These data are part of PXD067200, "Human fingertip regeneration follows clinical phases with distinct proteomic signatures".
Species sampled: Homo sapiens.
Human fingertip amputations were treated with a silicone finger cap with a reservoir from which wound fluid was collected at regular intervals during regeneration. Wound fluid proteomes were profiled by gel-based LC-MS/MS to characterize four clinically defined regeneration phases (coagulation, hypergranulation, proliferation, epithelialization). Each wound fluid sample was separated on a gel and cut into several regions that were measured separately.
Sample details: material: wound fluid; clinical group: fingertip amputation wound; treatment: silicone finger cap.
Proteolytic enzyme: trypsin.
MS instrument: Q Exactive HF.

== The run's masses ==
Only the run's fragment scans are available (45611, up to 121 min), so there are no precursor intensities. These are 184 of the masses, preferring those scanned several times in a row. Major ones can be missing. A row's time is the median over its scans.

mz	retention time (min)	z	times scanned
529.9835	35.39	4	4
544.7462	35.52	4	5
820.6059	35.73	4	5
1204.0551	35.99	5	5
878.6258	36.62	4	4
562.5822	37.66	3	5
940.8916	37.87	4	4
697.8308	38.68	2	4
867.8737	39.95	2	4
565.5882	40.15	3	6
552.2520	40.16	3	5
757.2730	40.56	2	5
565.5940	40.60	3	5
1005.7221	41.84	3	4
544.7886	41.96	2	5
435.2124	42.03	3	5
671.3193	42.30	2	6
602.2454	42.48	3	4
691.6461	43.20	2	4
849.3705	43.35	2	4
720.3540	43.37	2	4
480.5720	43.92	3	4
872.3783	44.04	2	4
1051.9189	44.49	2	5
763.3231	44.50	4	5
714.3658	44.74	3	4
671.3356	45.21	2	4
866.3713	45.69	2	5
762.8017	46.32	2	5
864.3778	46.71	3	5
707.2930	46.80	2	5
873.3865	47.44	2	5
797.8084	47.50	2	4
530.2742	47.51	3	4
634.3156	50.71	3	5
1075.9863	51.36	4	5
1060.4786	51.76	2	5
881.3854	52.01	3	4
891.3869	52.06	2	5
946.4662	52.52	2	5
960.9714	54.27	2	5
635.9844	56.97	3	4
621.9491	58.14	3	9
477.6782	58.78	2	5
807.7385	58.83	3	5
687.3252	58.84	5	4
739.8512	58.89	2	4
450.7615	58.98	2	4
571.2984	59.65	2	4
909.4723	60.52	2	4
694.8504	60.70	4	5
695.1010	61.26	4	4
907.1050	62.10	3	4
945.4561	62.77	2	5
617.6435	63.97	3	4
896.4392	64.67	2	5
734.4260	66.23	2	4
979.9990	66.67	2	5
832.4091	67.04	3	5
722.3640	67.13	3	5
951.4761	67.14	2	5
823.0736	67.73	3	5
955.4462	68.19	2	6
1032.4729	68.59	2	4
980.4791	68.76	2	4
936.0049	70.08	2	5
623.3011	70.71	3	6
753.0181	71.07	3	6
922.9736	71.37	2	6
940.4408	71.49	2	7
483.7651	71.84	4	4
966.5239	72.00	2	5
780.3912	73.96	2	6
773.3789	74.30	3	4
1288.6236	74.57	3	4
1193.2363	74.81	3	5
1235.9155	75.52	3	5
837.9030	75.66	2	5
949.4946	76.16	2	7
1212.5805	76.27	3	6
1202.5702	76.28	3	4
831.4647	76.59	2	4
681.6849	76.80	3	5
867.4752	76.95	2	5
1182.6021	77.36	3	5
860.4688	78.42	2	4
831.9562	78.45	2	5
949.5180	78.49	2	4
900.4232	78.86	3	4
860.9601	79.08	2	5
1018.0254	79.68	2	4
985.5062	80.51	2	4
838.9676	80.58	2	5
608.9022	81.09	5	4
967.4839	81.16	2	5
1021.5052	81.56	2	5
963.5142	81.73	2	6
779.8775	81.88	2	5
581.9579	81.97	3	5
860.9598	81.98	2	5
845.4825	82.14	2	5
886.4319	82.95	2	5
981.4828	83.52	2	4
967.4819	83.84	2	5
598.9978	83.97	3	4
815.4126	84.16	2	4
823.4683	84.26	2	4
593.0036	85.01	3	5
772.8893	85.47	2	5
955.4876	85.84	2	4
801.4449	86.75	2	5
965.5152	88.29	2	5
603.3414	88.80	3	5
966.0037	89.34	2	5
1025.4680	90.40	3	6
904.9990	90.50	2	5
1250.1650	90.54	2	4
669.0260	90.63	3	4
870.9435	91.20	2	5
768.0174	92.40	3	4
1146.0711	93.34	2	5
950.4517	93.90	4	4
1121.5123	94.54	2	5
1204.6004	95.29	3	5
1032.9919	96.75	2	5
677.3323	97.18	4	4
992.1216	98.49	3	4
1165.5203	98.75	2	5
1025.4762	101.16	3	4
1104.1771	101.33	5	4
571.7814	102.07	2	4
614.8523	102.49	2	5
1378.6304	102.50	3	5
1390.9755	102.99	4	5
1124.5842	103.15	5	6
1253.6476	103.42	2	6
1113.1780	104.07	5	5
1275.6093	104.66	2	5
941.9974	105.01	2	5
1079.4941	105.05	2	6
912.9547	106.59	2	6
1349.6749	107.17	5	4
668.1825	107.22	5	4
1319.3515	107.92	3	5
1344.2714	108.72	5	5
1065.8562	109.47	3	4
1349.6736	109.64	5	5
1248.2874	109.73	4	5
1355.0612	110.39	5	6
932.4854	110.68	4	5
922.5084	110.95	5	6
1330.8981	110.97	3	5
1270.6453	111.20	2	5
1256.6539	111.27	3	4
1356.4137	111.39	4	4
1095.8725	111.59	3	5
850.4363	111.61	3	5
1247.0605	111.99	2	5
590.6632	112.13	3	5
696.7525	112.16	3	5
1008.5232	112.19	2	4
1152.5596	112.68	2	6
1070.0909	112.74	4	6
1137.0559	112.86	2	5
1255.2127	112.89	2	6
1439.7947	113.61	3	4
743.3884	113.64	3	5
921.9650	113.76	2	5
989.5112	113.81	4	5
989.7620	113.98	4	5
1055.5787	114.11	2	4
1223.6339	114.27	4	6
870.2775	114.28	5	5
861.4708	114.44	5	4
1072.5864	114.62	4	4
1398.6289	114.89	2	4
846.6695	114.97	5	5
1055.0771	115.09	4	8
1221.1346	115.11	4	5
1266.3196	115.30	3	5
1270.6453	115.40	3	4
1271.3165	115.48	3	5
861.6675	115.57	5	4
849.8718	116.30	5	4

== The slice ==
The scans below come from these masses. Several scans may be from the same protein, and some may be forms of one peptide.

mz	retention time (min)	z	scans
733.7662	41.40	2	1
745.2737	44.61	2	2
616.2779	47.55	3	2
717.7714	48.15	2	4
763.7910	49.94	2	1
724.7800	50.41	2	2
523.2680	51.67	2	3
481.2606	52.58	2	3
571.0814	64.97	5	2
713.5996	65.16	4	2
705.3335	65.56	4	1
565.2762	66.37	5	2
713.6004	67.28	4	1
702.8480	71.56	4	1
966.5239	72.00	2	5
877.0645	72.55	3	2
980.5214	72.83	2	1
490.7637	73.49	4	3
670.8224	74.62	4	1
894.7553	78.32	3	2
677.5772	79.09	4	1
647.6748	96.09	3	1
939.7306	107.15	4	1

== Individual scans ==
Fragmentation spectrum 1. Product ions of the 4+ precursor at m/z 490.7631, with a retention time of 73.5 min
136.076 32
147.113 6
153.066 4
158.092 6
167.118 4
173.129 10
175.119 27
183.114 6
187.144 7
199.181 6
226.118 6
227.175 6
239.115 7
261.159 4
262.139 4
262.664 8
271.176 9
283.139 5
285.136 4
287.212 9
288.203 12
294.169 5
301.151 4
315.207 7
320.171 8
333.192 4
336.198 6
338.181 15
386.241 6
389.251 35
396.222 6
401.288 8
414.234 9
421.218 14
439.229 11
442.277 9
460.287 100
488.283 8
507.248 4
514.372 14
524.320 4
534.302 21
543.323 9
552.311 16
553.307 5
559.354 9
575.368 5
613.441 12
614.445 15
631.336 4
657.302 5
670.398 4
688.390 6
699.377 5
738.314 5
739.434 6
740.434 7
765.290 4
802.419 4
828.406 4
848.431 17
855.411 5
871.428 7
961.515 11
Fragment annotation: 175.119: y1 +R | 288.203: y2 +L | 389.251: y3 +T | 460.287: y4 +A | 559.354: y5 +V | 688.390: y6 +T[+27.9949] | 848.431: y7 +C[+57.0215] | 961.515: y8 +L | 631.336: y11++ +GDK | 421.218: y11+++ | 338.181: b3 +SLH | 439.229: b4 +T | 552.311: b5 +L | 699.377: b6 +F | 871.428: b8 +GD | 158.092: y1-NH3 | 271.176: y2-NH3 | 442.277: y4-H2O | 183.114: b2-H2O | 320.171: b3-H2O | 534.302: b5-H2O | 828.406: b15-NH3++ | 173.129: a2 | 524.320: a5 | 239.115: internal-HT | 261.159: internal-LF | 301.151: internal-GDK | 414.234: internal-GDKL
Proposed peptides:
1) SLHTLFGDKLC[+57.0215]T[+27.9949]VATLR, probability 90%
From: Albumin (ALB, P02768)

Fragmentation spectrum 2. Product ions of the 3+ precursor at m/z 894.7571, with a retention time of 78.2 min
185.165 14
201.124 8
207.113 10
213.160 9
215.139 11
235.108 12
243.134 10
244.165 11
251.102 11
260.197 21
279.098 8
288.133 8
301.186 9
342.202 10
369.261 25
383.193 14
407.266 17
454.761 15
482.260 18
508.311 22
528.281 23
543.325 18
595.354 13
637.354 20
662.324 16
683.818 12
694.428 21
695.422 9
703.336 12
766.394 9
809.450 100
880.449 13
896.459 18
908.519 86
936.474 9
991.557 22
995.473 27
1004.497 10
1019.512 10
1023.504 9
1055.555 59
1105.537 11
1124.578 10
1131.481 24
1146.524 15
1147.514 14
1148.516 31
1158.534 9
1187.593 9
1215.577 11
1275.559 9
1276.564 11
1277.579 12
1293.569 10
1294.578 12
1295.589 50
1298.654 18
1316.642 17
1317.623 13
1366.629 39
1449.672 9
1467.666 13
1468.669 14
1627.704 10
Fragment annotation: 260.197: y2 +LK | 407.266: y3 +F | 508.311: y4 +T | 637.354: y5 +E | 766.394: y6 +E | 880.449: y7 +N | 995.473: y8 +D | 1148.516: y9 +H[+15.9949] | 1295.589: y10 +F | 1366.629: y11 +A | 683.818: y11++ | 1467.666: y12 +T | 1627.704: y13 +C[+57.0215] | 213.160: b2 +LV | 369.261: b3 +R | 595.354: b5 +PE | 694.428: b6 +V | 809.450: b7 +D | 908.519: b8 +V | 454.761: b8++ | 1055.555: b9 +M[+15.9949] | 528.281: b9++ | 1215.577: b10 +C[+57.0215] | 1316.642: b11 +T | 1131.481: y9-NH3 | 1277.579: y10-H2O | 1449.672: y12-H2O | 1276.564: y21-NH3++ | 991.557: b9-CH4SO | 185.165: a2 | 1187.593: a10 | 1468.669: y12 M+1
Proposed peptides:
1) LVRPEVDVM[+15.9949]C[+57.0215]TAFH[+15.9949]DNEETFLK, probability 75%
From: Albumin (ALB, P02768), if the peptide is right

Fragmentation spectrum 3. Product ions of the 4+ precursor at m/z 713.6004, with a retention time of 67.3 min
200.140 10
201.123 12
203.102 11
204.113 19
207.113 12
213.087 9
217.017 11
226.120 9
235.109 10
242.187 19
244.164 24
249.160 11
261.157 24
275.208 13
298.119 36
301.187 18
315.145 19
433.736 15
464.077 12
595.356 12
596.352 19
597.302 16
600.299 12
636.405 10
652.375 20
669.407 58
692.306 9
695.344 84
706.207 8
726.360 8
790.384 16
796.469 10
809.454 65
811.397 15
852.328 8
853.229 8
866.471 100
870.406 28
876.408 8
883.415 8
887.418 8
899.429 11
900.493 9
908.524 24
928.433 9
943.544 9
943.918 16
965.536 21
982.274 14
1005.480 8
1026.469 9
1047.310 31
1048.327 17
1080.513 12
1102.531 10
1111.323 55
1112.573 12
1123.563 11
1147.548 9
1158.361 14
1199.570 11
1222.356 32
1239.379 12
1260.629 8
Fragment annotation: 275.208: y2 +KK | 636.405: y5 +TFL | 1123.563: y9 | 1260.629: y10 +H | 790.384: y13++ +TAF | 870.406: y14++ +C[+57.0215] | 943.918: y15++ +M[+15.9949] | 652.375: b5 | 866.471: b7 +VD | 433.736: b7++ | 965.536: b8 +V | 1112.573: b9 +M[+15.9949] | 695.344: y11-H2O++
Proposed peptides:
1) LVRPE[+57.0215]VDVM[+15.9949]C[+57.0215]TAFHDNEETFLKK, probability 15%
2) LVRPEVD[+57.0215]VM[+15.9949]C[+57.0215]TAFHDNEETFLKK, probability 15%
3) [+57.0215]-LVRPEVDVM[+15.9949]C[+57.0215]TAFHDNEETFLKK, probability 10%
Too few site-determining ions to place the modification firmly.
From: Albumin (ALB, P02768), if the peptide is right

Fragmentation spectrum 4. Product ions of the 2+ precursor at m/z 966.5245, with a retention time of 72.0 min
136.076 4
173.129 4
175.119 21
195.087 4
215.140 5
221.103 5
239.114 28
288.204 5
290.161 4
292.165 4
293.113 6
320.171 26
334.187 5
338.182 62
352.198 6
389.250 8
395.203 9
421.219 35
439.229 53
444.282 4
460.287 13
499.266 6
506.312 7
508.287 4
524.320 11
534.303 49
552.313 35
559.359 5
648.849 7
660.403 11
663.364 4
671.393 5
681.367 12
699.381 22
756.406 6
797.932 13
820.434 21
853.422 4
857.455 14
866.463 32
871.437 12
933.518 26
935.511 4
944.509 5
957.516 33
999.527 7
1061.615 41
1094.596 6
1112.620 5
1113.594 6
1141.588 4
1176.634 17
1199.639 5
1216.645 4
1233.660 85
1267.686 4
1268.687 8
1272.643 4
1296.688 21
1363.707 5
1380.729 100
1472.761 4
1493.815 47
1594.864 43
Against scan 1, this peptide measures about 27.99 Da lighter. Shared peaks include scan 1's b5, b6, b8, y1, y2, y3, y4 and y5. Moved by the same mass: that scan's y6 to 660.403, y7 to 820.434, y8 to 933.518.
Fragment annotation: 175.119: y1 +R | 288.204: y2 +L | 389.250: y3 +T | 460.287: y4 +A | 559.359: y5 +V | 660.403: y6 +T | 820.434: y7 +C[+57.0215] | 933.518: y8 +L | 1061.615: y9 +K | 1176.634: y10 +D | 1233.660: y11 +G | 1380.729: y12 +F | 1493.815: y13 +L | 1594.864: y14 +T | 797.932: y14++ | 866.463: y15++ +H | 338.182: b3 +SLH | 439.229: b4 +T | 552.313: b5 +L | 699.381: b6 +F | 756.406: b7 +G | 871.437: b8 +D | 999.527: b9 +K | 1112.620: b10 +L | 1272.643: b11 +C[+57.0215] | 1472.761: b13 +TV | 1216.645: y11-NH3 | 1363.707: y12-NH3 | 857.455: y15-H2O++ | 320.171: b3-H2O | 421.219: b4-H2O | 534.303: b5-H2O | 681.367: b6-H2O | 853.422: b8-H2O | 1094.596: b10-H2O | 173.129: a2 | 524.320: a5 | 957.516: parent-H2O++ | 215.140: internal-TL | 221.103: internal-HT-H2O | 239.114: internal-HT | 334.187: internal-LHT-H2O | 352.198: internal-LHT | 499.266: internal-HTLF
Proposed peptides:
1) SLHTLFGDKLC[+57.0215]TVATLR, probability 99%
From: Albumin (ALB, P02768)

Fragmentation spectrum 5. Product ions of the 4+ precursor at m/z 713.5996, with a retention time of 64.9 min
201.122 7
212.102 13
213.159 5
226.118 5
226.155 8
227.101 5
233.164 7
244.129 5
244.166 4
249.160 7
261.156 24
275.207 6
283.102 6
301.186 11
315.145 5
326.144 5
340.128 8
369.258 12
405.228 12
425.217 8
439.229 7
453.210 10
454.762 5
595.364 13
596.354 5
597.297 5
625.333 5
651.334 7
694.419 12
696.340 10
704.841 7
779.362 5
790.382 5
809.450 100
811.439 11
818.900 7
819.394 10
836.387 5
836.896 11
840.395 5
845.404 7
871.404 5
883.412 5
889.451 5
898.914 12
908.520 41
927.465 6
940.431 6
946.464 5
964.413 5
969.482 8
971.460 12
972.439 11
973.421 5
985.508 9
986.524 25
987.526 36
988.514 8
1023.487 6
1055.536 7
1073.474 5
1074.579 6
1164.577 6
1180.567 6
Fragment annotation: 275.207: y2 +KK | 1180.567: y9 | 818.900: y13++ | 898.914: y14++ +C[+57.0215] | 972.439: y15++ +M[+15.9949] | 213.159: b2 +LV | 369.258: b3 +R | 595.364: b5 +PE | 694.419: b6 +V | 809.450: b7 +D | 405.228: b7++ | 908.520: b8 +V | 454.762: b8++ | 1055.536: b9 +M[+15.9949] | 836.387: b14++ | 439.229: y7-NH3++ | 940.431: y15-CH4SO++
Proposed peptides:
1) LVRPEVDVM[+15.9949]C[+57.0215]TAFHD[+57.0215]NEETFLKK, probability 10%
2) LVRPEVDVM[+15.9949]C[+57.0215]TAFHDNEE[+57.0215]TFLKK, probability 10%
3) LVRPEVDVM[+15.9949]C[+57.0215]TAFHDNE[+57.0215]ETFLKK, probability 10%
Too few site-determining ions to place the modification firmly.
From: Albumin (ALB, P02768), if the peptide is right

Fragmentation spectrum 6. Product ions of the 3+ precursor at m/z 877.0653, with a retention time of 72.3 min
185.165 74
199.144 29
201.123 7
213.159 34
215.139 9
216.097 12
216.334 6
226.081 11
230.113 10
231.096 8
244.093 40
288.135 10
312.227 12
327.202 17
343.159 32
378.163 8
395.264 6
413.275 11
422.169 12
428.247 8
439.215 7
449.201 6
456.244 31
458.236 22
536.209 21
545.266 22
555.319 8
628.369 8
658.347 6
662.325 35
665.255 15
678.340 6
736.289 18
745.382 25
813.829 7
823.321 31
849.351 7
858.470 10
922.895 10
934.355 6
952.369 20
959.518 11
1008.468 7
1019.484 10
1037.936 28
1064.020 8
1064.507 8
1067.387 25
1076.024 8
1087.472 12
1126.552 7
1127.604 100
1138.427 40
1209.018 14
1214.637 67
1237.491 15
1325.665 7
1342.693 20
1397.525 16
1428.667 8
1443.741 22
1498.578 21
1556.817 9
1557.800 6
Fragment annotation: 422.169: y3 +C[+57.0215]DK | 536.209: y4 +N | 665.255: y5 +E | 736.289: y6 +A | 823.321: y7 +S | 952.369: y8 +E | 1067.387: y9 +D | 1138.427: y10 +A | 1237.491: y11 +V | 1397.525: y12 +C[+57.0215] | 1498.578: y13 +T | 813.829: y14++ +K | 849.351: y15++ +A | 922.895: y16++ +F | 1037.936: y18++ +TE | 1087.472: y19++ +V | 1209.018: y21++ +NE | 213.159: b2 +LV | 327.202: b3 +N | 456.244: b4 +E | 555.319: b5 +V | 934.355: y8-H2O | 439.215: b4-NH3 | 1214.637: b11-H2O | 185.165: a2 | 428.247: a4 | 201.123: internal-VT | 216.097: internal-NE-CO | 226.081: internal-NE-H2O | 231.096: internal-TE | 244.093: internal-NE | 343.159: internal-VNE | 378.163: internal-TEF | 449.201: internal-TEFA
Proposed peptides:
1) LVNEVTEFAKTC[+57.0215]VADESAENC[+57.0215]DK, probability 99%
From: Albumin (ALB, P02768)

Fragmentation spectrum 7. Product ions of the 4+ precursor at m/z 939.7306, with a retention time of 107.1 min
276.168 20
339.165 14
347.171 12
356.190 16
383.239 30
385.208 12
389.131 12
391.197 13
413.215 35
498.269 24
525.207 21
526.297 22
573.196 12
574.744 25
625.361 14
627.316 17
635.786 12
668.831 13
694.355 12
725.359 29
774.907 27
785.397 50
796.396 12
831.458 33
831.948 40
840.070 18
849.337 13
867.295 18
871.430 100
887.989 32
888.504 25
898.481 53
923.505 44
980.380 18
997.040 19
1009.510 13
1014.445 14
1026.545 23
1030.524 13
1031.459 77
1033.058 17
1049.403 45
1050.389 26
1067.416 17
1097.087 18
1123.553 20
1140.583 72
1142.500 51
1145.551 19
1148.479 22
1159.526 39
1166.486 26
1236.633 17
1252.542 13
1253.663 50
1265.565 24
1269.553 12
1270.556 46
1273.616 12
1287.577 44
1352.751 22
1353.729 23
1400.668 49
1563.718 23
Fragment annotation: 383.239: y3 +HVK | 498.269: y4 +D | 627.316: y5 +E | 871.430: y7 +PF | 1031.459: y8 +C[+57.0215] | 1159.526: y9 +Q | 1287.577: y10 +Q | 1400.668: y11 +L | 1563.718: y12 +Y | 276.168: b2 +FK | 391.197: b3 +D | 831.948: b14++ | 1033.058: b18++ | 1097.087: b19++ +Q | 1014.445: y8-NH3 | 1142.500: y9-NH3 | 1269.553: y10-H2O | 1270.556: y10-NH3 | 635.786: y10-NH3++ | 1236.633: y21-H2O++ | 347.171: internal-FAQ
Proposed peptides:
1) FKDLGEENFK[+58.0055]ALVLIAFAQYLQQC[+57.0215]PFEDHVK, probability 30%
From: Albumin (ALB, P02768), if the peptide is right

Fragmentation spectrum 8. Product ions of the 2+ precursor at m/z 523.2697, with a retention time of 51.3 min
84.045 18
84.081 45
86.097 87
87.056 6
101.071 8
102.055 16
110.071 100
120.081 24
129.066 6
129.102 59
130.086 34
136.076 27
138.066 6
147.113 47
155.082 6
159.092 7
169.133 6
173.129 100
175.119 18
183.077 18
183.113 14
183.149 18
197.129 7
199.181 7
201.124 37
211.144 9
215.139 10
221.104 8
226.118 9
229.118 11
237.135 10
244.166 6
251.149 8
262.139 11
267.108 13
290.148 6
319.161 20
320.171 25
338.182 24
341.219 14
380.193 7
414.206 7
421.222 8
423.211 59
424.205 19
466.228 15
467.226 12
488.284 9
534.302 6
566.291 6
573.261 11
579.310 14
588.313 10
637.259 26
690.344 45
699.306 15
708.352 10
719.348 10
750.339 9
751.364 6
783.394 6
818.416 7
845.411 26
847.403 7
Against scan 4, the neutral mass is about 886.51 Da lighter. Recurring here: scan 4's b3. Shifted by that mass, divided by the ion's charge: scan 4's y14 to 708.352 (y6 here), y15++ to 423.211 (y7++ here).
Fragment annotation: 147.113: y1 +K | 262.139: y2 +D | 319.161: y3 +G | 466.228: y4 +F | 579.310: y5 +L | 708.352: y6 +T[+27.9949] | 845.411: y7 +H | 423.211: y7++ | 201.124: b2 +SL | 338.182: b3 +H | 467.226: b4 +T[+27.9949] | 129.102: y1-H2O | 130.086: y1-NH3 | 690.344: y6-H2O | 414.206: y7-H2O++ | 183.113: b2-H2O | 320.171: b3-H2O | 173.129: a2 | 251.149: internal-LH | 267.108: internal-HT[+27.9949] | 380.193: internal-LHT[+27.9949] | 84.081: imm. K-NH3 | 86.097: imm. L/I | 110.071: imm. H | 120.081: imm. F
Proposed peptides:
1) SLHT[+27.9949]LFGDK, probability 90%
From: Albumin (ALB, P02768)

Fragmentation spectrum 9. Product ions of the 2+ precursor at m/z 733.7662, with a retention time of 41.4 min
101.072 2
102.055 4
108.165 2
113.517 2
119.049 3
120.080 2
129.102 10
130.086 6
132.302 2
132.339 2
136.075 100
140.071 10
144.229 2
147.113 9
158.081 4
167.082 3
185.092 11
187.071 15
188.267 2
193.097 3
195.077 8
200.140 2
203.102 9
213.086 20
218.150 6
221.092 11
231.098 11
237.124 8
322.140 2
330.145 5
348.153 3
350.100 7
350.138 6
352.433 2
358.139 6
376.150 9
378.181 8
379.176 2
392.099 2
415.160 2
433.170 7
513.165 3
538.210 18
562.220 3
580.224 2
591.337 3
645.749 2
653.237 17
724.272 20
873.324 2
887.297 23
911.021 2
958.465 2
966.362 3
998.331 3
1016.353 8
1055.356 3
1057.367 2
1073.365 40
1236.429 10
Fragment annotation: 147.113: y1 +K | 218.150: y2 +A | 378.181: y3 +C[+57.0215] | 538.210: y4 +C[+57.0215] | 653.237: y5 +D | 724.272: y6 +A | 887.297: y7 +M[+31.9898] | 1016.353: y8 +E | 1073.365: y9 +G | 1236.429: y10 +Y | 231.098: b2 +ET | 580.224: b5 +YGE | 129.102: y1-H2O | 130.086: y1-NH3 | 200.140: y2-H2O | 998.331: y8-H2O | 1055.356: y9-H2O | 213.086: b2-H2O | 376.150: b3-H2O | 433.170: b4-H2O | 562.220: b5-H2O | 102.055: a1 | 203.102: a2 | 187.071: internal-GE | 193.097: internal-YG-CO | 221.092: internal-YG | 322.140: internal-TYG | 350.100: internal-GEM[+31.9898] | 513.165: internal-YGEM[+31.9898] | 136.075: imm. Y
Proposed peptides:
1) ETYGEM[+31.9898]ADC[+57.0215]C[+57.0215]AK, probability 90%
From: Albumin (ALB, P02768)

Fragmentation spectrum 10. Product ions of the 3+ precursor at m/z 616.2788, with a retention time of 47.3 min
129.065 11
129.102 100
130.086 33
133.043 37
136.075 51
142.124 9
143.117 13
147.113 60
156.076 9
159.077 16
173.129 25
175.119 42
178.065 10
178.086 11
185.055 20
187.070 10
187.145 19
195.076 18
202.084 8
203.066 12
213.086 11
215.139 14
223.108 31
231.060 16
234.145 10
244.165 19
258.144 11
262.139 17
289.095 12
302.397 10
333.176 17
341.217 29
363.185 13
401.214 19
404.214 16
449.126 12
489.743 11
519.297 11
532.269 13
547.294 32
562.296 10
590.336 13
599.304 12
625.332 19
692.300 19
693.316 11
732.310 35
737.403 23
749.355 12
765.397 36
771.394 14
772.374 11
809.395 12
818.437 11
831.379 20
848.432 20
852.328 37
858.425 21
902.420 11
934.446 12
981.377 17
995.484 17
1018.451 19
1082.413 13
Fragment annotation: 147.113: y1 +K | 262.139: y2 +D | 333.176: y3 +A | 404.214: y4 +A | 532.269: y5 +Q | 692.300: y6 +C[+57.0215] | 852.328: y7 +C[+57.0215] | 981.377: y8 +E | 519.297: b4 | 590.336: b5 +A | 737.403: b6 +F | 995.484: b8 +T[+27.9949]E | 129.102: y1-H2O | 130.086: y1-NH3 | 848.432: b7-H2O | 489.743: b8-NH3++ | 449.126: internal-C[+57.0215]C[+57.0215]Q | 133.043: imm. C(cam) | 136.075: imm. Y
Proposed peptides:
1) RYKAAFT[+27.9949]EC[+57.0215]C[+57.0215]QAADK, probability 40%
2) RYK[+27.9949]AAFTEC[+57.0215]C[+57.0215]QAADK, probability 35%
Too few site-determining ions to place the modification firmly.
From: Albumin (ALB, P02768), if the peptide is right

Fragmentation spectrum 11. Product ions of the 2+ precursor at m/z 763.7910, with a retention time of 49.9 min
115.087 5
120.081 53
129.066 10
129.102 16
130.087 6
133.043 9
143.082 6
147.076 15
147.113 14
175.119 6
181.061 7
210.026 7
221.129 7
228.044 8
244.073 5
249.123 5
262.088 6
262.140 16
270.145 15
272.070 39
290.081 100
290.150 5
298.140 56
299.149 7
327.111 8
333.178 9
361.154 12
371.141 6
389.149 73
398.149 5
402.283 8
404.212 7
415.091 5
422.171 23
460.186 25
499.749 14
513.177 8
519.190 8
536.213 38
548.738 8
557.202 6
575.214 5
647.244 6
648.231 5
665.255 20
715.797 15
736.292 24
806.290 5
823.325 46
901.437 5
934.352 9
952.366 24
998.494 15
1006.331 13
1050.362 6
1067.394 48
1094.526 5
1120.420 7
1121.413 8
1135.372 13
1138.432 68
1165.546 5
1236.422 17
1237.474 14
Against scan 6, the neutral mass is about 1102.61 Da lighter. Shared peaks include scan 6's y3, y4, y5, y6, y7, y8, y9 and y10.
Fragment annotation: 147.113: y1 +K | 262.140: y2 +D | 422.171: y3 +C[+57.0215] | 536.213: y4 +N | 665.255: y5 +E | 736.292: y6 +A | 823.325: y7 +S | 952.366: y8 +E | 1067.394: y9 +D | 1138.432: y10 +A | 290.081: b2 +[+27.9949]-TC[+57.0215] | 389.149: b3 +V | 460.186: b4 +A | 575.214: b5 +D | 129.102: y1-H2O | 130.087: y1-NH3 | 519.190: y4-NH3 | 647.244: y5-H2O | 648.231: y5-NH3 | 934.352: y8-H2O | 1050.362: y9-NH3 | 1120.420: y10-H2O | 1121.413: y10-NH3 | 272.070: b2-H2O | 371.141: b3-H2O | 557.202: b5-H2O | 262.088: a2 | 361.154: a3 | 133.043: imm. C(cam)
Proposed peptides:
1) [+27.9949]-TC[+57.0215]VADESAENC[+57.0215]DK, probability 85%
From: Albumin (ALB, P02768)

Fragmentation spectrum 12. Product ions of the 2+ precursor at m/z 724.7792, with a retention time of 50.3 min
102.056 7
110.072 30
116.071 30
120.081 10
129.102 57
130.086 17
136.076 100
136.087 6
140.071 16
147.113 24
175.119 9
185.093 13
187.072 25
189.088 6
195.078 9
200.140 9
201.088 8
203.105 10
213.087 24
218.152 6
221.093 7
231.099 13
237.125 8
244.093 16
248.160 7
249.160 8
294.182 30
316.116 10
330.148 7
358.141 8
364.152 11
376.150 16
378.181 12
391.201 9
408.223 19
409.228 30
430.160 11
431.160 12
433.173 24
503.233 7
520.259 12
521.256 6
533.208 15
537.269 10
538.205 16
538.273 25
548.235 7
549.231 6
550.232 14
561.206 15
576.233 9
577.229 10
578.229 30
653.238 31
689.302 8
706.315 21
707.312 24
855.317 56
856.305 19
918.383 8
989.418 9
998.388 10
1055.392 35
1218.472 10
Compared with scan 9, this peptide measures about 17.97 Da lighter. Shared peaks include that scan's b2, y1, y2, y3, y4 and y5. Moved by the same mass: that scan's y8 to 998.388, y9 to 1055.392, y10 to 1218.472.
Fragment annotation: 147.113: y1 +K | 218.152: y2 +A | 378.181: y3 +C[+57.0215] | 538.205: y4 +C[+57.0215] | 653.238: y5 +D | 855.317: y7 +MA | 998.388: y8 +E[+14.0157] | 1055.392: y9 +G | 1218.472: y10 +Y | 231.099: b2 +ET | 129.102: y1-H2O | 130.086: y1-NH3 | 200.140: y2-H2O | 213.087: b2-H2O | 376.150: b3-H2O | 433.173: b4-H2O | 576.233: b5-H2O | 102.056: a1 | 203.105: a2 | 364.152: internal-YGE[+14.0157] | 136.076: imm. Y
Proposed peptides:
1) ETYGE[+14.0157]MADC[+57.0215]C[+57.0215]AK, probability 90%
From: Albumin (ALB, P02768)

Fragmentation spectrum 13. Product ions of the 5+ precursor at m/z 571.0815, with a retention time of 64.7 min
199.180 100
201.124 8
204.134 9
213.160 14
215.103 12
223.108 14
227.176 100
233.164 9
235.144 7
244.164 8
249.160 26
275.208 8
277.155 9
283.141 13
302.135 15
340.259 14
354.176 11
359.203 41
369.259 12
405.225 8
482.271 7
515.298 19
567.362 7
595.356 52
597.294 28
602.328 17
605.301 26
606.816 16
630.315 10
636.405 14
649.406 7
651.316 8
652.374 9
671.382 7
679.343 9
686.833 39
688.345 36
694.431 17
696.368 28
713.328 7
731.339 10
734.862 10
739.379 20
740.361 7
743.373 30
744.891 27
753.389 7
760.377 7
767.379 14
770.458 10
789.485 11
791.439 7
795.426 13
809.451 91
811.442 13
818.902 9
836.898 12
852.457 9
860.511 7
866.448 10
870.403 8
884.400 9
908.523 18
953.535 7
Fragment annotation: 275.208: y2 +KK | 636.405: y5 +TFL | 818.902: y13++ | 213.160: b2 +LV | 369.259: b3 +R | 595.356: b5 +PE | 694.431: b6 +V | 809.451: b7 +D | 405.225: b7++ | 908.523: b8 +V | 791.439: b7-H2O | 567.362: a5 | 482.271: internal-VRPE
Proposed peptides:
1) LVRPEVDVM[+15.9949]C[+57.0215]TAFH[+57.0215]DNEETFLKK, probability 15%
2) LVRPEVDVM[+15.9949]C[+57.0215]TAFHD[+57.0215]NEETFLKK, probability 5%
3) LVRPEVDVM[+15.9949]C[+57.0215]TAFHDNEE[+57.0215]TFLKK, probability 5%
4) LVRPEVDVM[+15.9949]C[+57.0215]TAFHDNE[+57.0215]ETFLKK, probability 5%
Too few site-determining ions to place the modification firmly.
From: Albumin (ALB, P02768), if the peptide is right

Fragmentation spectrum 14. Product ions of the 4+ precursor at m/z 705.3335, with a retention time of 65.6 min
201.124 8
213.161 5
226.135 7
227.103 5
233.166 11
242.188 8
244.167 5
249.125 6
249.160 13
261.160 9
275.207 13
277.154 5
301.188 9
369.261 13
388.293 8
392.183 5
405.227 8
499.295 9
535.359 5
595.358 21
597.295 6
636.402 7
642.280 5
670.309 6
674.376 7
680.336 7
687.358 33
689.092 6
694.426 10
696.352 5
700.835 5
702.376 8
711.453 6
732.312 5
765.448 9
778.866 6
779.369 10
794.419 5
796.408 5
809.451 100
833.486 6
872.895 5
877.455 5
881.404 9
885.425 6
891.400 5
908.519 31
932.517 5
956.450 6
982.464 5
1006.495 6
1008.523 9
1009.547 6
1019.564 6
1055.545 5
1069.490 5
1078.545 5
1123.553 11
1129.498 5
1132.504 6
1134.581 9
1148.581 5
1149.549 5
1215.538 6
Fragment annotation: 275.207: y2 +KK | 388.293: y3 +L | 535.359: y4 +F | 636.402: y5 +T | 765.448: y6 +E | 1008.523: y8 +NE | 213.161: b2 +LV | 369.261: b3 +R | 595.358: b5 +PE | 694.426: b6 +V | 809.451: b7 +D | 405.227: b7++ | 908.519: b8 +V | 1055.545: b9 +M[+15.9949] | 642.280: b16+++ | 891.400: b22+++ | 877.455: y7-NH3 | 1129.498: y9-H2O | 700.835: parent-H2O++++ | 227.103: internal-PE | 233.166: internal-FL-CO | 242.188: internal-LK | 249.125: internal-TF | 261.160: internal-FL
Proposed peptides:
1) LVRPEVDVM[+15.9949]C[+57.0215]TAFHDNEETFLKK with an aluminium ion in place of three protons (+23.958 Da) (unlocalised), probability 85%
From: Albumin (ALB, P02768)

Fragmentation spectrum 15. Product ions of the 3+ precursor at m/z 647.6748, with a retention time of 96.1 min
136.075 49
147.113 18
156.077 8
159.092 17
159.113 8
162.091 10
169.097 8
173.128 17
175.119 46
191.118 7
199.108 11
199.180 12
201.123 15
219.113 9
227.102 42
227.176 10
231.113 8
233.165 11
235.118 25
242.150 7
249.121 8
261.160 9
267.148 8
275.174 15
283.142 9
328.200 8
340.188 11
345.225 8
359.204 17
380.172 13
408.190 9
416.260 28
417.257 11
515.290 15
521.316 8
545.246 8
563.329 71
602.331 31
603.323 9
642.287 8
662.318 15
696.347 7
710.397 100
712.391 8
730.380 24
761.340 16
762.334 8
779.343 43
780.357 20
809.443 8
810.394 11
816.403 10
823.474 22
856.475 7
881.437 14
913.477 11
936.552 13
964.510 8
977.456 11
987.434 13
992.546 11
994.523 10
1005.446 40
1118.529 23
Fragment annotation: 175.119: y1 +R | 345.225: y2 +K[+42.0106] | 416.260: y3 +A | 563.329: y4 +F | 710.397: y5 +F | 823.474: y6 +L | 936.552: y7 +L | 235.118: b2 +HP | 545.246: b4 +YF | 779.343: b6 +YA | 1005.446: b8 +PE | 1118.529: b9 +L | 328.200: y2-NH3 | 380.172: b3-H2O | 761.340: b6-H2O | 987.434: b8-H2O | 169.097: internal-AP | 191.118: internal-FA-CO | 199.108: internal-PE-CO | 199.180: internal-LL-CO | 219.113: internal-FA | 227.102: internal-PE | 227.176: internal-LL | 233.165: internal-LF-CO | 242.150: internal-AK[+42.0106] | 261.160: internal-LF | 340.188: internal-PEL | 408.190: internal-PYF | 642.287: internal-PYFYA | 136.075: imm. Y
Proposed peptides:
1) HPYFYAPELLFFAK[+42.0106]R, probability 90%
From: Albumin (ALB, P02768)

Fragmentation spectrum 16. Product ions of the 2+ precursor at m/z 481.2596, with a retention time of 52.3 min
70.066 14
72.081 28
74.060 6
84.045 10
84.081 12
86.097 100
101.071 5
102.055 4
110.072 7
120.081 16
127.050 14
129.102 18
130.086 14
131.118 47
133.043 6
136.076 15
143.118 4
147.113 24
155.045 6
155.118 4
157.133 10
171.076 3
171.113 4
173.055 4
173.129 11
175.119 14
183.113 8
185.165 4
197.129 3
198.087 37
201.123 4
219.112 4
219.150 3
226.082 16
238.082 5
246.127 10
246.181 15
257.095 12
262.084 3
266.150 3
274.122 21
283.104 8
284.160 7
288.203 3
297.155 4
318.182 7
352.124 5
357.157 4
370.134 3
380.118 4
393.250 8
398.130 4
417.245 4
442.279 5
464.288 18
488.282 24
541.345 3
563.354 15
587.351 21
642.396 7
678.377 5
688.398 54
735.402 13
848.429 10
Compared with scan 1, this peptide measures about 998.52 Da lighter. The peaks in common include that scan's y1, y2, y6 and y7.
Fragment annotation: 175.119: y1 +R | 288.203: y2 +L | 417.245: y3 +T[+27.9949] | 488.282: y4 +A | 587.351: y5 +V | 688.398: y6 +T | 848.429: y7 +C[+57.0215] | 274.122: b2 +LC[+57.0215] | 357.157: b3-H2O | 246.127: a2 | 72.081: imm. V | 74.060: imm. T | 86.097: imm. L/I | 133.043: imm. C(cam)
Proposed peptides:
1) LC[+57.0215]TVAT[+27.9949]LR, probability 90%
From: Albumin (ALB, P02768)

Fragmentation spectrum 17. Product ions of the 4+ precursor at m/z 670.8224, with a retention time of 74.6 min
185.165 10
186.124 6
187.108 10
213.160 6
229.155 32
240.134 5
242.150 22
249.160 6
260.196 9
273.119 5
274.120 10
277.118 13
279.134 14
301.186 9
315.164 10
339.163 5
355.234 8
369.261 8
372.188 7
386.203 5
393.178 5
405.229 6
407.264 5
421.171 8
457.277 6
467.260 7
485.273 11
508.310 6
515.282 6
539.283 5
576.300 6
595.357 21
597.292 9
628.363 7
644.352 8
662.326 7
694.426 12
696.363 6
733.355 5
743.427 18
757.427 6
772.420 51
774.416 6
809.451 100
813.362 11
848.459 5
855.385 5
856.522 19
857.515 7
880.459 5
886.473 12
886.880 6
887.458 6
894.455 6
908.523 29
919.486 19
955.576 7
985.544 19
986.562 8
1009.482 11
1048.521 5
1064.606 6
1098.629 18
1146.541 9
Fragment annotation: 260.196: y2 +LK | 407.264: y3 +F | 508.310: y4 +T | 894.455: y7 +NE[+14.0157]E | 1009.482: y8 +D | 1146.541: y9 +H | 733.355: y12++ +TAF | 813.362: y13++ +C[+57.0215] | 886.880: y14++ +M[+15.9949] | 213.160: b2 +LV | 369.261: b3 +R | 595.357: b5 +PE | 694.426: b6 +V | 809.451: b7 +D | 405.229: b7++ | 908.523: b8 +V | 185.165: a2
Proposed peptides:
1) LVRPEVDVM[+15.9949]C[+57.0215]TAFHDNE[+14.0157]ETFLK, probability 45%
2) LVRPEVDVM[+15.9949]C[+57.0215]TAFHDNEE[+14.0157]TFLK, probability 45%
Too few site-determining ions to place the modification firmly.
From: Albumin (ALB, P02768)

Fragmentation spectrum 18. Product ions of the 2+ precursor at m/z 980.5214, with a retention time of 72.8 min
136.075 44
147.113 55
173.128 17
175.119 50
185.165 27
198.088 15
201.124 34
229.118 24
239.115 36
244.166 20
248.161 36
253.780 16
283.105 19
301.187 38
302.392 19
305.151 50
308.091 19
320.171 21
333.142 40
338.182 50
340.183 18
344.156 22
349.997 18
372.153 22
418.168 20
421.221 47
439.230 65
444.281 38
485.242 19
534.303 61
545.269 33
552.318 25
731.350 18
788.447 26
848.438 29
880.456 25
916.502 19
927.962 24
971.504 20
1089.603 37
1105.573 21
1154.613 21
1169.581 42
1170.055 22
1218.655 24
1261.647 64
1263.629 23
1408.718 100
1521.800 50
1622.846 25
Fragment annotation: 175.119: y1 +R | 848.438: y7 | 1089.603: y9 +KL | 1261.647: y11 +GD | 1408.718: y12 +F | 1521.800: y13 +L | 1622.846: y14 +T | 880.456: y15++ +H | 201.124: b2 +SL | 338.182: b3 +H | 439.230: b4 +T | 552.318: b5 +L | 320.171: b3-H2O | 421.221: b4-H2O | 534.303: b5-H2O | 173.128: a2 | 971.504: parent-H2O++ | 229.118: internal-T[+27.9949]V | 239.115: internal-HT
Proposed peptides:
1) SLHTLFGDKLC[+57.0215]T[+27.9949]VATLR, probability 45%
2) SLHTLFGDKLC[+57.0215]TVAT[+27.9949]LR, probability 40%
Too few site-determining ions to place the modification firmly.
From: Albumin (ALB, P02768)

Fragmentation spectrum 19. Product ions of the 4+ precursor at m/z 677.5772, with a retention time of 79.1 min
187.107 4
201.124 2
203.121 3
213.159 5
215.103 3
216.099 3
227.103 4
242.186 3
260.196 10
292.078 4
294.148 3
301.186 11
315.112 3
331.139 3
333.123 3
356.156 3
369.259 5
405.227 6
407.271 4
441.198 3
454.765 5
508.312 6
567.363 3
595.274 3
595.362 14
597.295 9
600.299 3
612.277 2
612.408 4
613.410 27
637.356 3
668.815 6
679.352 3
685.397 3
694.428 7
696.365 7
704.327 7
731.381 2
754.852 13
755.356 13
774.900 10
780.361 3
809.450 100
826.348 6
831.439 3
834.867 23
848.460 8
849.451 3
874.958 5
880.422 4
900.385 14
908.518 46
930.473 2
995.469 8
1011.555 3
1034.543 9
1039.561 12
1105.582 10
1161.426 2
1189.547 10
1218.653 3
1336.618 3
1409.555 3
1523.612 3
Compared with scan 14, this peptide measures about 111.03 Da lighter. The peaks in common include that scan's b2, b3, b5, b6, b7, b7++ and b8.
Fragment annotation: 260.196: y2 +LK | 407.271: y3 +F | 508.312: y4 +T | 637.356: y5 +E | 995.469: y8 +DNE | 1189.547: y9 +H[+57.0215] | 595.274: y9++ | 1336.618: y10 +F | 668.815: y10++ | 704.327: y11++ +A | 754.852: y12++ +T | 834.867: y13++ +C[+57.0215] | 900.385: y14++ +M | 780.361: y19+++ | 213.159: b2 +LV | 369.259: b3 +R | 595.362: b5 +PE | 694.428: b6 +V | 809.450: b7 +D | 405.227: b7++ | 908.518: b8 +V | 454.765: b8++ | 1039.561: b9 +M | 600.299: b10++ +C[+57.0215] | 242.186: y2-H2O | 826.348: y13-NH3++ | 567.363: a5 | 187.107: internal-VD-CO | 215.103: internal-VD | 227.103: internal-PE | 292.078: internal-MC[+57.0215] | 315.112: internal-C[+57.0215]TA-H2O | 333.123: internal-C[+57.0215]TA | 441.198: internal-PEVD | 755.356: y12++ M+1
Proposed peptides:
1) LVRPEVDVMC[+57.0215]TAFH[+57.0215]DNEETFLK, probability 85%
From: Albumin (ALB, P02768)

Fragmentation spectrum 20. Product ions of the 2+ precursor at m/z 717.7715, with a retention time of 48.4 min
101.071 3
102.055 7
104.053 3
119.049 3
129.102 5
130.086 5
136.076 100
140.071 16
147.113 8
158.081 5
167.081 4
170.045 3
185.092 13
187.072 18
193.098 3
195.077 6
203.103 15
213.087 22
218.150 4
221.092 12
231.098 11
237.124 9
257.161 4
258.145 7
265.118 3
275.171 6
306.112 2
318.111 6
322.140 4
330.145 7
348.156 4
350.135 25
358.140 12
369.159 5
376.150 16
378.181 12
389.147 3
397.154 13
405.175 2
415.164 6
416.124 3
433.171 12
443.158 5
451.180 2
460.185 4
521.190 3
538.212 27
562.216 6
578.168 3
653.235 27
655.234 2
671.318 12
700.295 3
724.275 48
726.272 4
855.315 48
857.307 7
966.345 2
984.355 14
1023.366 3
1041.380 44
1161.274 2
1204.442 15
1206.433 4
Compared with scan 12, this peptide measures about 14.02 Da lighter. Shared peaks include that scan's b2, y1, y2, y3, y4, y5 and y7. Moved by the same mass: scan 12's y8 to 984.355, y9 to 1041.380, y10 to 1204.442.
Fragment annotation: 147.113: y1 +K | 218.150: y2 +A | 378.181: y3 +C[+57.0215] | 538.212: y4 +C[+57.0215] | 653.235: y5 +D | 724.275: y6 +A | 855.315: y7 +M | 984.355: y8 +E | 1041.380: y9 +G | 521.190: y9++ | 1204.442: y10 +Y | 231.098: b2 +ET | 451.180: b4 +YG | 129.102: y1-H2O | 130.086: y1-NH3 | 966.345: y8-H2O | 1023.366: y9-H2O | 213.087: b2-H2O | 376.150: b3-H2O | 433.171: b4-H2O | 562.216: b5-H2O | 102.055: a1 | 203.103: a2 | 187.072: internal-GE | 193.098: internal-YG-CO | 221.092: internal-YG | 237.124: internal-TY-CO | 265.118: internal-TY | 318.111: internal-GEM | 322.140: internal-TYG | 350.135: internal-YGE | 389.147: internal-GEMA | 104.053: imm. M | 136.076: imm. Y
Proposed peptides:
1) ETYGEMADC[+57.0215]C[+57.0215]AK, probability 99%
From: Albumin (ALB, P02768)

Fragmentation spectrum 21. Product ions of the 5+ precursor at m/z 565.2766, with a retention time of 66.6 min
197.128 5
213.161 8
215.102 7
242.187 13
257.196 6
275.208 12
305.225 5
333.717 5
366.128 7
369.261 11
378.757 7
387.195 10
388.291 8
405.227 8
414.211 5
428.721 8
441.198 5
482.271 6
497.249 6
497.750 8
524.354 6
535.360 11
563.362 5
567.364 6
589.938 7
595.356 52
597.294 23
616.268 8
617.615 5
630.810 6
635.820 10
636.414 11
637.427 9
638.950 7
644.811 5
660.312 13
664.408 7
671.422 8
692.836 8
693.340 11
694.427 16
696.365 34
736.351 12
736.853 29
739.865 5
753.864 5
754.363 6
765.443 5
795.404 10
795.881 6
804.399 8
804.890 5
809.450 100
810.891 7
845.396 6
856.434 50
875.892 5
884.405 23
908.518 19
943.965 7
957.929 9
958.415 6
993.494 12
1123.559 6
Relative to scan 14, this peptide measures about 4.04 Da heavier. Shared peaks include scan 14's b7, b7++, b8, y2, y3, y4, y5 and y6.
Fragment annotation: 275.208: y2 +KK | 388.291: y3 +L | 535.360: y4 +F | 636.414: y5 +T | 765.443: y6 +E | 1123.559: y9 +DNE | 630.810: y10++ +H | 739.865: y12++ +AF | 884.405: y14++ +C[+57.0215]T[+27.9949] | 589.938: y14+++ | 957.929: y15++ +M[+15.9949] | 638.950: y15+++ | 213.161: b2 +LV | 369.261: b3 +R | 595.356: b5 +PE | 694.427: b6 +V | 809.450: b7 +D | 405.227: b7++ | 908.518: b8 +V | 257.196: y2-H2O | 795.881: y13-NH3++ | 875.892: y14-NH3++ | 567.364: a5 | 215.102: internal-VD | 242.187: internal-LK | 441.198: internal-PEVD | 482.271: internal-VRPE
Proposed peptides:
1) LVRPEVDVM[+15.9949]C[+57.0215]T[+27.9949]AFHDNEETFLKK, probability 75%
From: Albumin (ALB, P02768), if the peptide is right

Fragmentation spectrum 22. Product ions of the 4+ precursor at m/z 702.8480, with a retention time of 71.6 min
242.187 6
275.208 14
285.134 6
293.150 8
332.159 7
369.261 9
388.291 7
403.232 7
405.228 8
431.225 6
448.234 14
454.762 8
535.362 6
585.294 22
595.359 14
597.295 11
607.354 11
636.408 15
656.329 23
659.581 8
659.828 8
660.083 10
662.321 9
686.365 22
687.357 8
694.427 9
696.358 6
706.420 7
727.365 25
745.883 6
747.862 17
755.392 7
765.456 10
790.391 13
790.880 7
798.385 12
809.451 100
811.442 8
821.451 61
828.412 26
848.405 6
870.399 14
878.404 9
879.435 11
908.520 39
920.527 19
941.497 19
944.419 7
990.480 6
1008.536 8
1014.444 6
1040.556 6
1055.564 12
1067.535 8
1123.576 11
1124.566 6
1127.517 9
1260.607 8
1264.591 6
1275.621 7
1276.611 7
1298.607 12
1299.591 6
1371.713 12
Fragment annotation: no ion series assigned
Proposed peptides: not identified

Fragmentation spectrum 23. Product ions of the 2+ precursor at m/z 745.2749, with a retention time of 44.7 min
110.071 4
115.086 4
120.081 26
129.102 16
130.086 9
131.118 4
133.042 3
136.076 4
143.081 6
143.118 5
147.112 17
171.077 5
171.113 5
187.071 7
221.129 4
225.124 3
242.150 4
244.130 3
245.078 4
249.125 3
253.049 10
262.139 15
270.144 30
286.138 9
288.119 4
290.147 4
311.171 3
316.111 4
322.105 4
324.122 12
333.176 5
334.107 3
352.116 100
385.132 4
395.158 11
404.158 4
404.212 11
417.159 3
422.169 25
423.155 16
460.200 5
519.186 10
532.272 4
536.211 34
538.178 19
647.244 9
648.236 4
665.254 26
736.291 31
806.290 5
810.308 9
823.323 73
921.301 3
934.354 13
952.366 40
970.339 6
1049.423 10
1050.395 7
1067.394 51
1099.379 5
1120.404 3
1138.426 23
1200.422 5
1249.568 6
Relative to scan 11, this peptide measures about 37.03 Da lighter. Shared peaks include that scan's y3, y4, y5, y6, y7, y8, y9 and y10. Shifted by that mass: scan 11's b2 to 253.049, b3 to 352.116, b4 to 423.155, b5 to 538.178.
Fragment annotation: 147.112: y1 +K | 262.139: y2 +D | 422.169: y3 +C[+57.0215] | 536.211: y4 +N | 665.254: y5 +E | 736.291: y6 +A | 823.323: y7 +S | 952.366: y8 +E | 1067.394: y9 +D | 1138.426: y10 +A | 253.049: b2 +TC[+47.9847] | 352.116: b3 +V | 423.155: b4 +A | 538.178: b5 +D | 129.102: y1-H2O | 130.086: y1-NH3 | 244.130: y2-H2O | 404.158: y3-H2O | 519.186: y4-NH3 | 647.244: y5-H2O | 806.290: y7-NH3 | 934.354: y8-H2O | 334.107: b3-H2O | 324.122: a3 | 395.158: a4 | 143.118: internal-VA-CO | 171.113: internal-VA | 187.071: internal-AD | 245.078: internal-DE | 286.138: internal-VAD | 288.119: internal-ESA | 316.111: internal-ADE | 322.105: internal-C[+47.9847]VA | 417.159: internal-ESAE | 133.042: imm. C(cam)
Proposed peptides:
1) TC[+47.9847]VADESAENC[+57.0215]DK, probability 90%
From: Albumin (ALB, P02768)

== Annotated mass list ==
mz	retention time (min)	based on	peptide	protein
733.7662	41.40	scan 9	ETYGEM[+31.9898]ADC[+57.0215]C[+57.0215]AK	ALB
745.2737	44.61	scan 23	TC[+47.9847]VADESAENC[+57.0215]DK	ALB
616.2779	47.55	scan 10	RYKAAFT[+27.9949]EC[+57.0215]C[+57.0215]QAADK (only a guess)	ALB, if the peptide is right
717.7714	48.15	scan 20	ETYGEMADC[+57.0215]C[+57.0215]AK	ALB
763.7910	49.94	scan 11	[+27.9949]-TC[+57.0215]VADESAENC[+57.0215]DK	ALB
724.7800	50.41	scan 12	ETYGE[+14.0157]MADC[+57.0215]C[+57.0215]AK	ALB
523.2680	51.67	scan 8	SLHT[+27.9949]LFGDK	ALB
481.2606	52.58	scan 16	LC[+57.0215]TVAT[+27.9949]LR	ALB
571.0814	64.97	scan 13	LVRPEVDVM[+15.9949]C[+57.0215]TAFH[+57.0215]DNEETFLKK (only a guess)	ALB, if the peptide is right
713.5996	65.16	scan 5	LVRPEVDVM[+15.9949]C[+57.0215]TAFHD[+57.0215]NEETFLKK (only a guess)	ALB, if the peptide is right
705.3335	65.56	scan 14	LVRPEVDVM[+15.9949]C[+57.0215]TAFHDNEETFLKK + an aluminium ion in place of three protons (+23.958 Da) (site open)	ALB
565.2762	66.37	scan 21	LVRPEVDVM[+15.9949]C[+57.0215]T[+27.9949]AFHDNEETFLKK (uncertain)	ALB, if the peptide is right
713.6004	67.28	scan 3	LVRPE[+57.0215]VDVM[+15.9949]C[+57.0215]TAFHDNEETFLKK (only a guess)	ALB, if the peptide is right
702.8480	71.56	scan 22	no label	-
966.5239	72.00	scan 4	SLHTLFGDKLC[+57.0215]TVATLR	ALB
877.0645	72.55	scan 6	LVNEVTEFAKTC[+57.0215]VADESAENC[+57.0215]DK	ALB
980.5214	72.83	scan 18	SLHTLFGDKLC[+57.0215]T[+27.9949]VATLR (site uncertain)	ALB
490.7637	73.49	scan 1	SLHTLFGDKLC[+57.0215]T[+27.9949]VATLR	ALB
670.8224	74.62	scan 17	LVRPEVDVM[+15.9949]C[+57.0215]TAFHDNE[+14.0157]ETFLK (site uncertain)	ALB
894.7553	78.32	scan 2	LVRPEVDVM[+15.9949]C[+57.0215]TAFH[+15.9949]DNEETFLK (uncertain)	ALB, if the peptide is right
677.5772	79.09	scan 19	LVRPEVDVMC[+57.0215]TAFH[+57.0215]DNEETFLK	ALB
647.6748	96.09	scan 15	HPYFYAPELLFFAK[+42.0106]R	ALB
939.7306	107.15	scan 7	FKDLGEENFK[+58.0055]ALVLIAFAQYLQQC[+57.0215]PFEDHVK (only a guess)	ALB, if the peptide is right

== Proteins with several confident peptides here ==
- Scans 1, 4, 6, 8, 9, 11, 12, 14, 15, 16, 17, 18, 19, 20 and 23: 9 peptides of Albumin (ALB, P02768). These scans cover residues 66-117, 139-161 and 170-184 of its 609 residues. Scans 2, 3, 5, 7, 10, 13 and 21 may belong here too.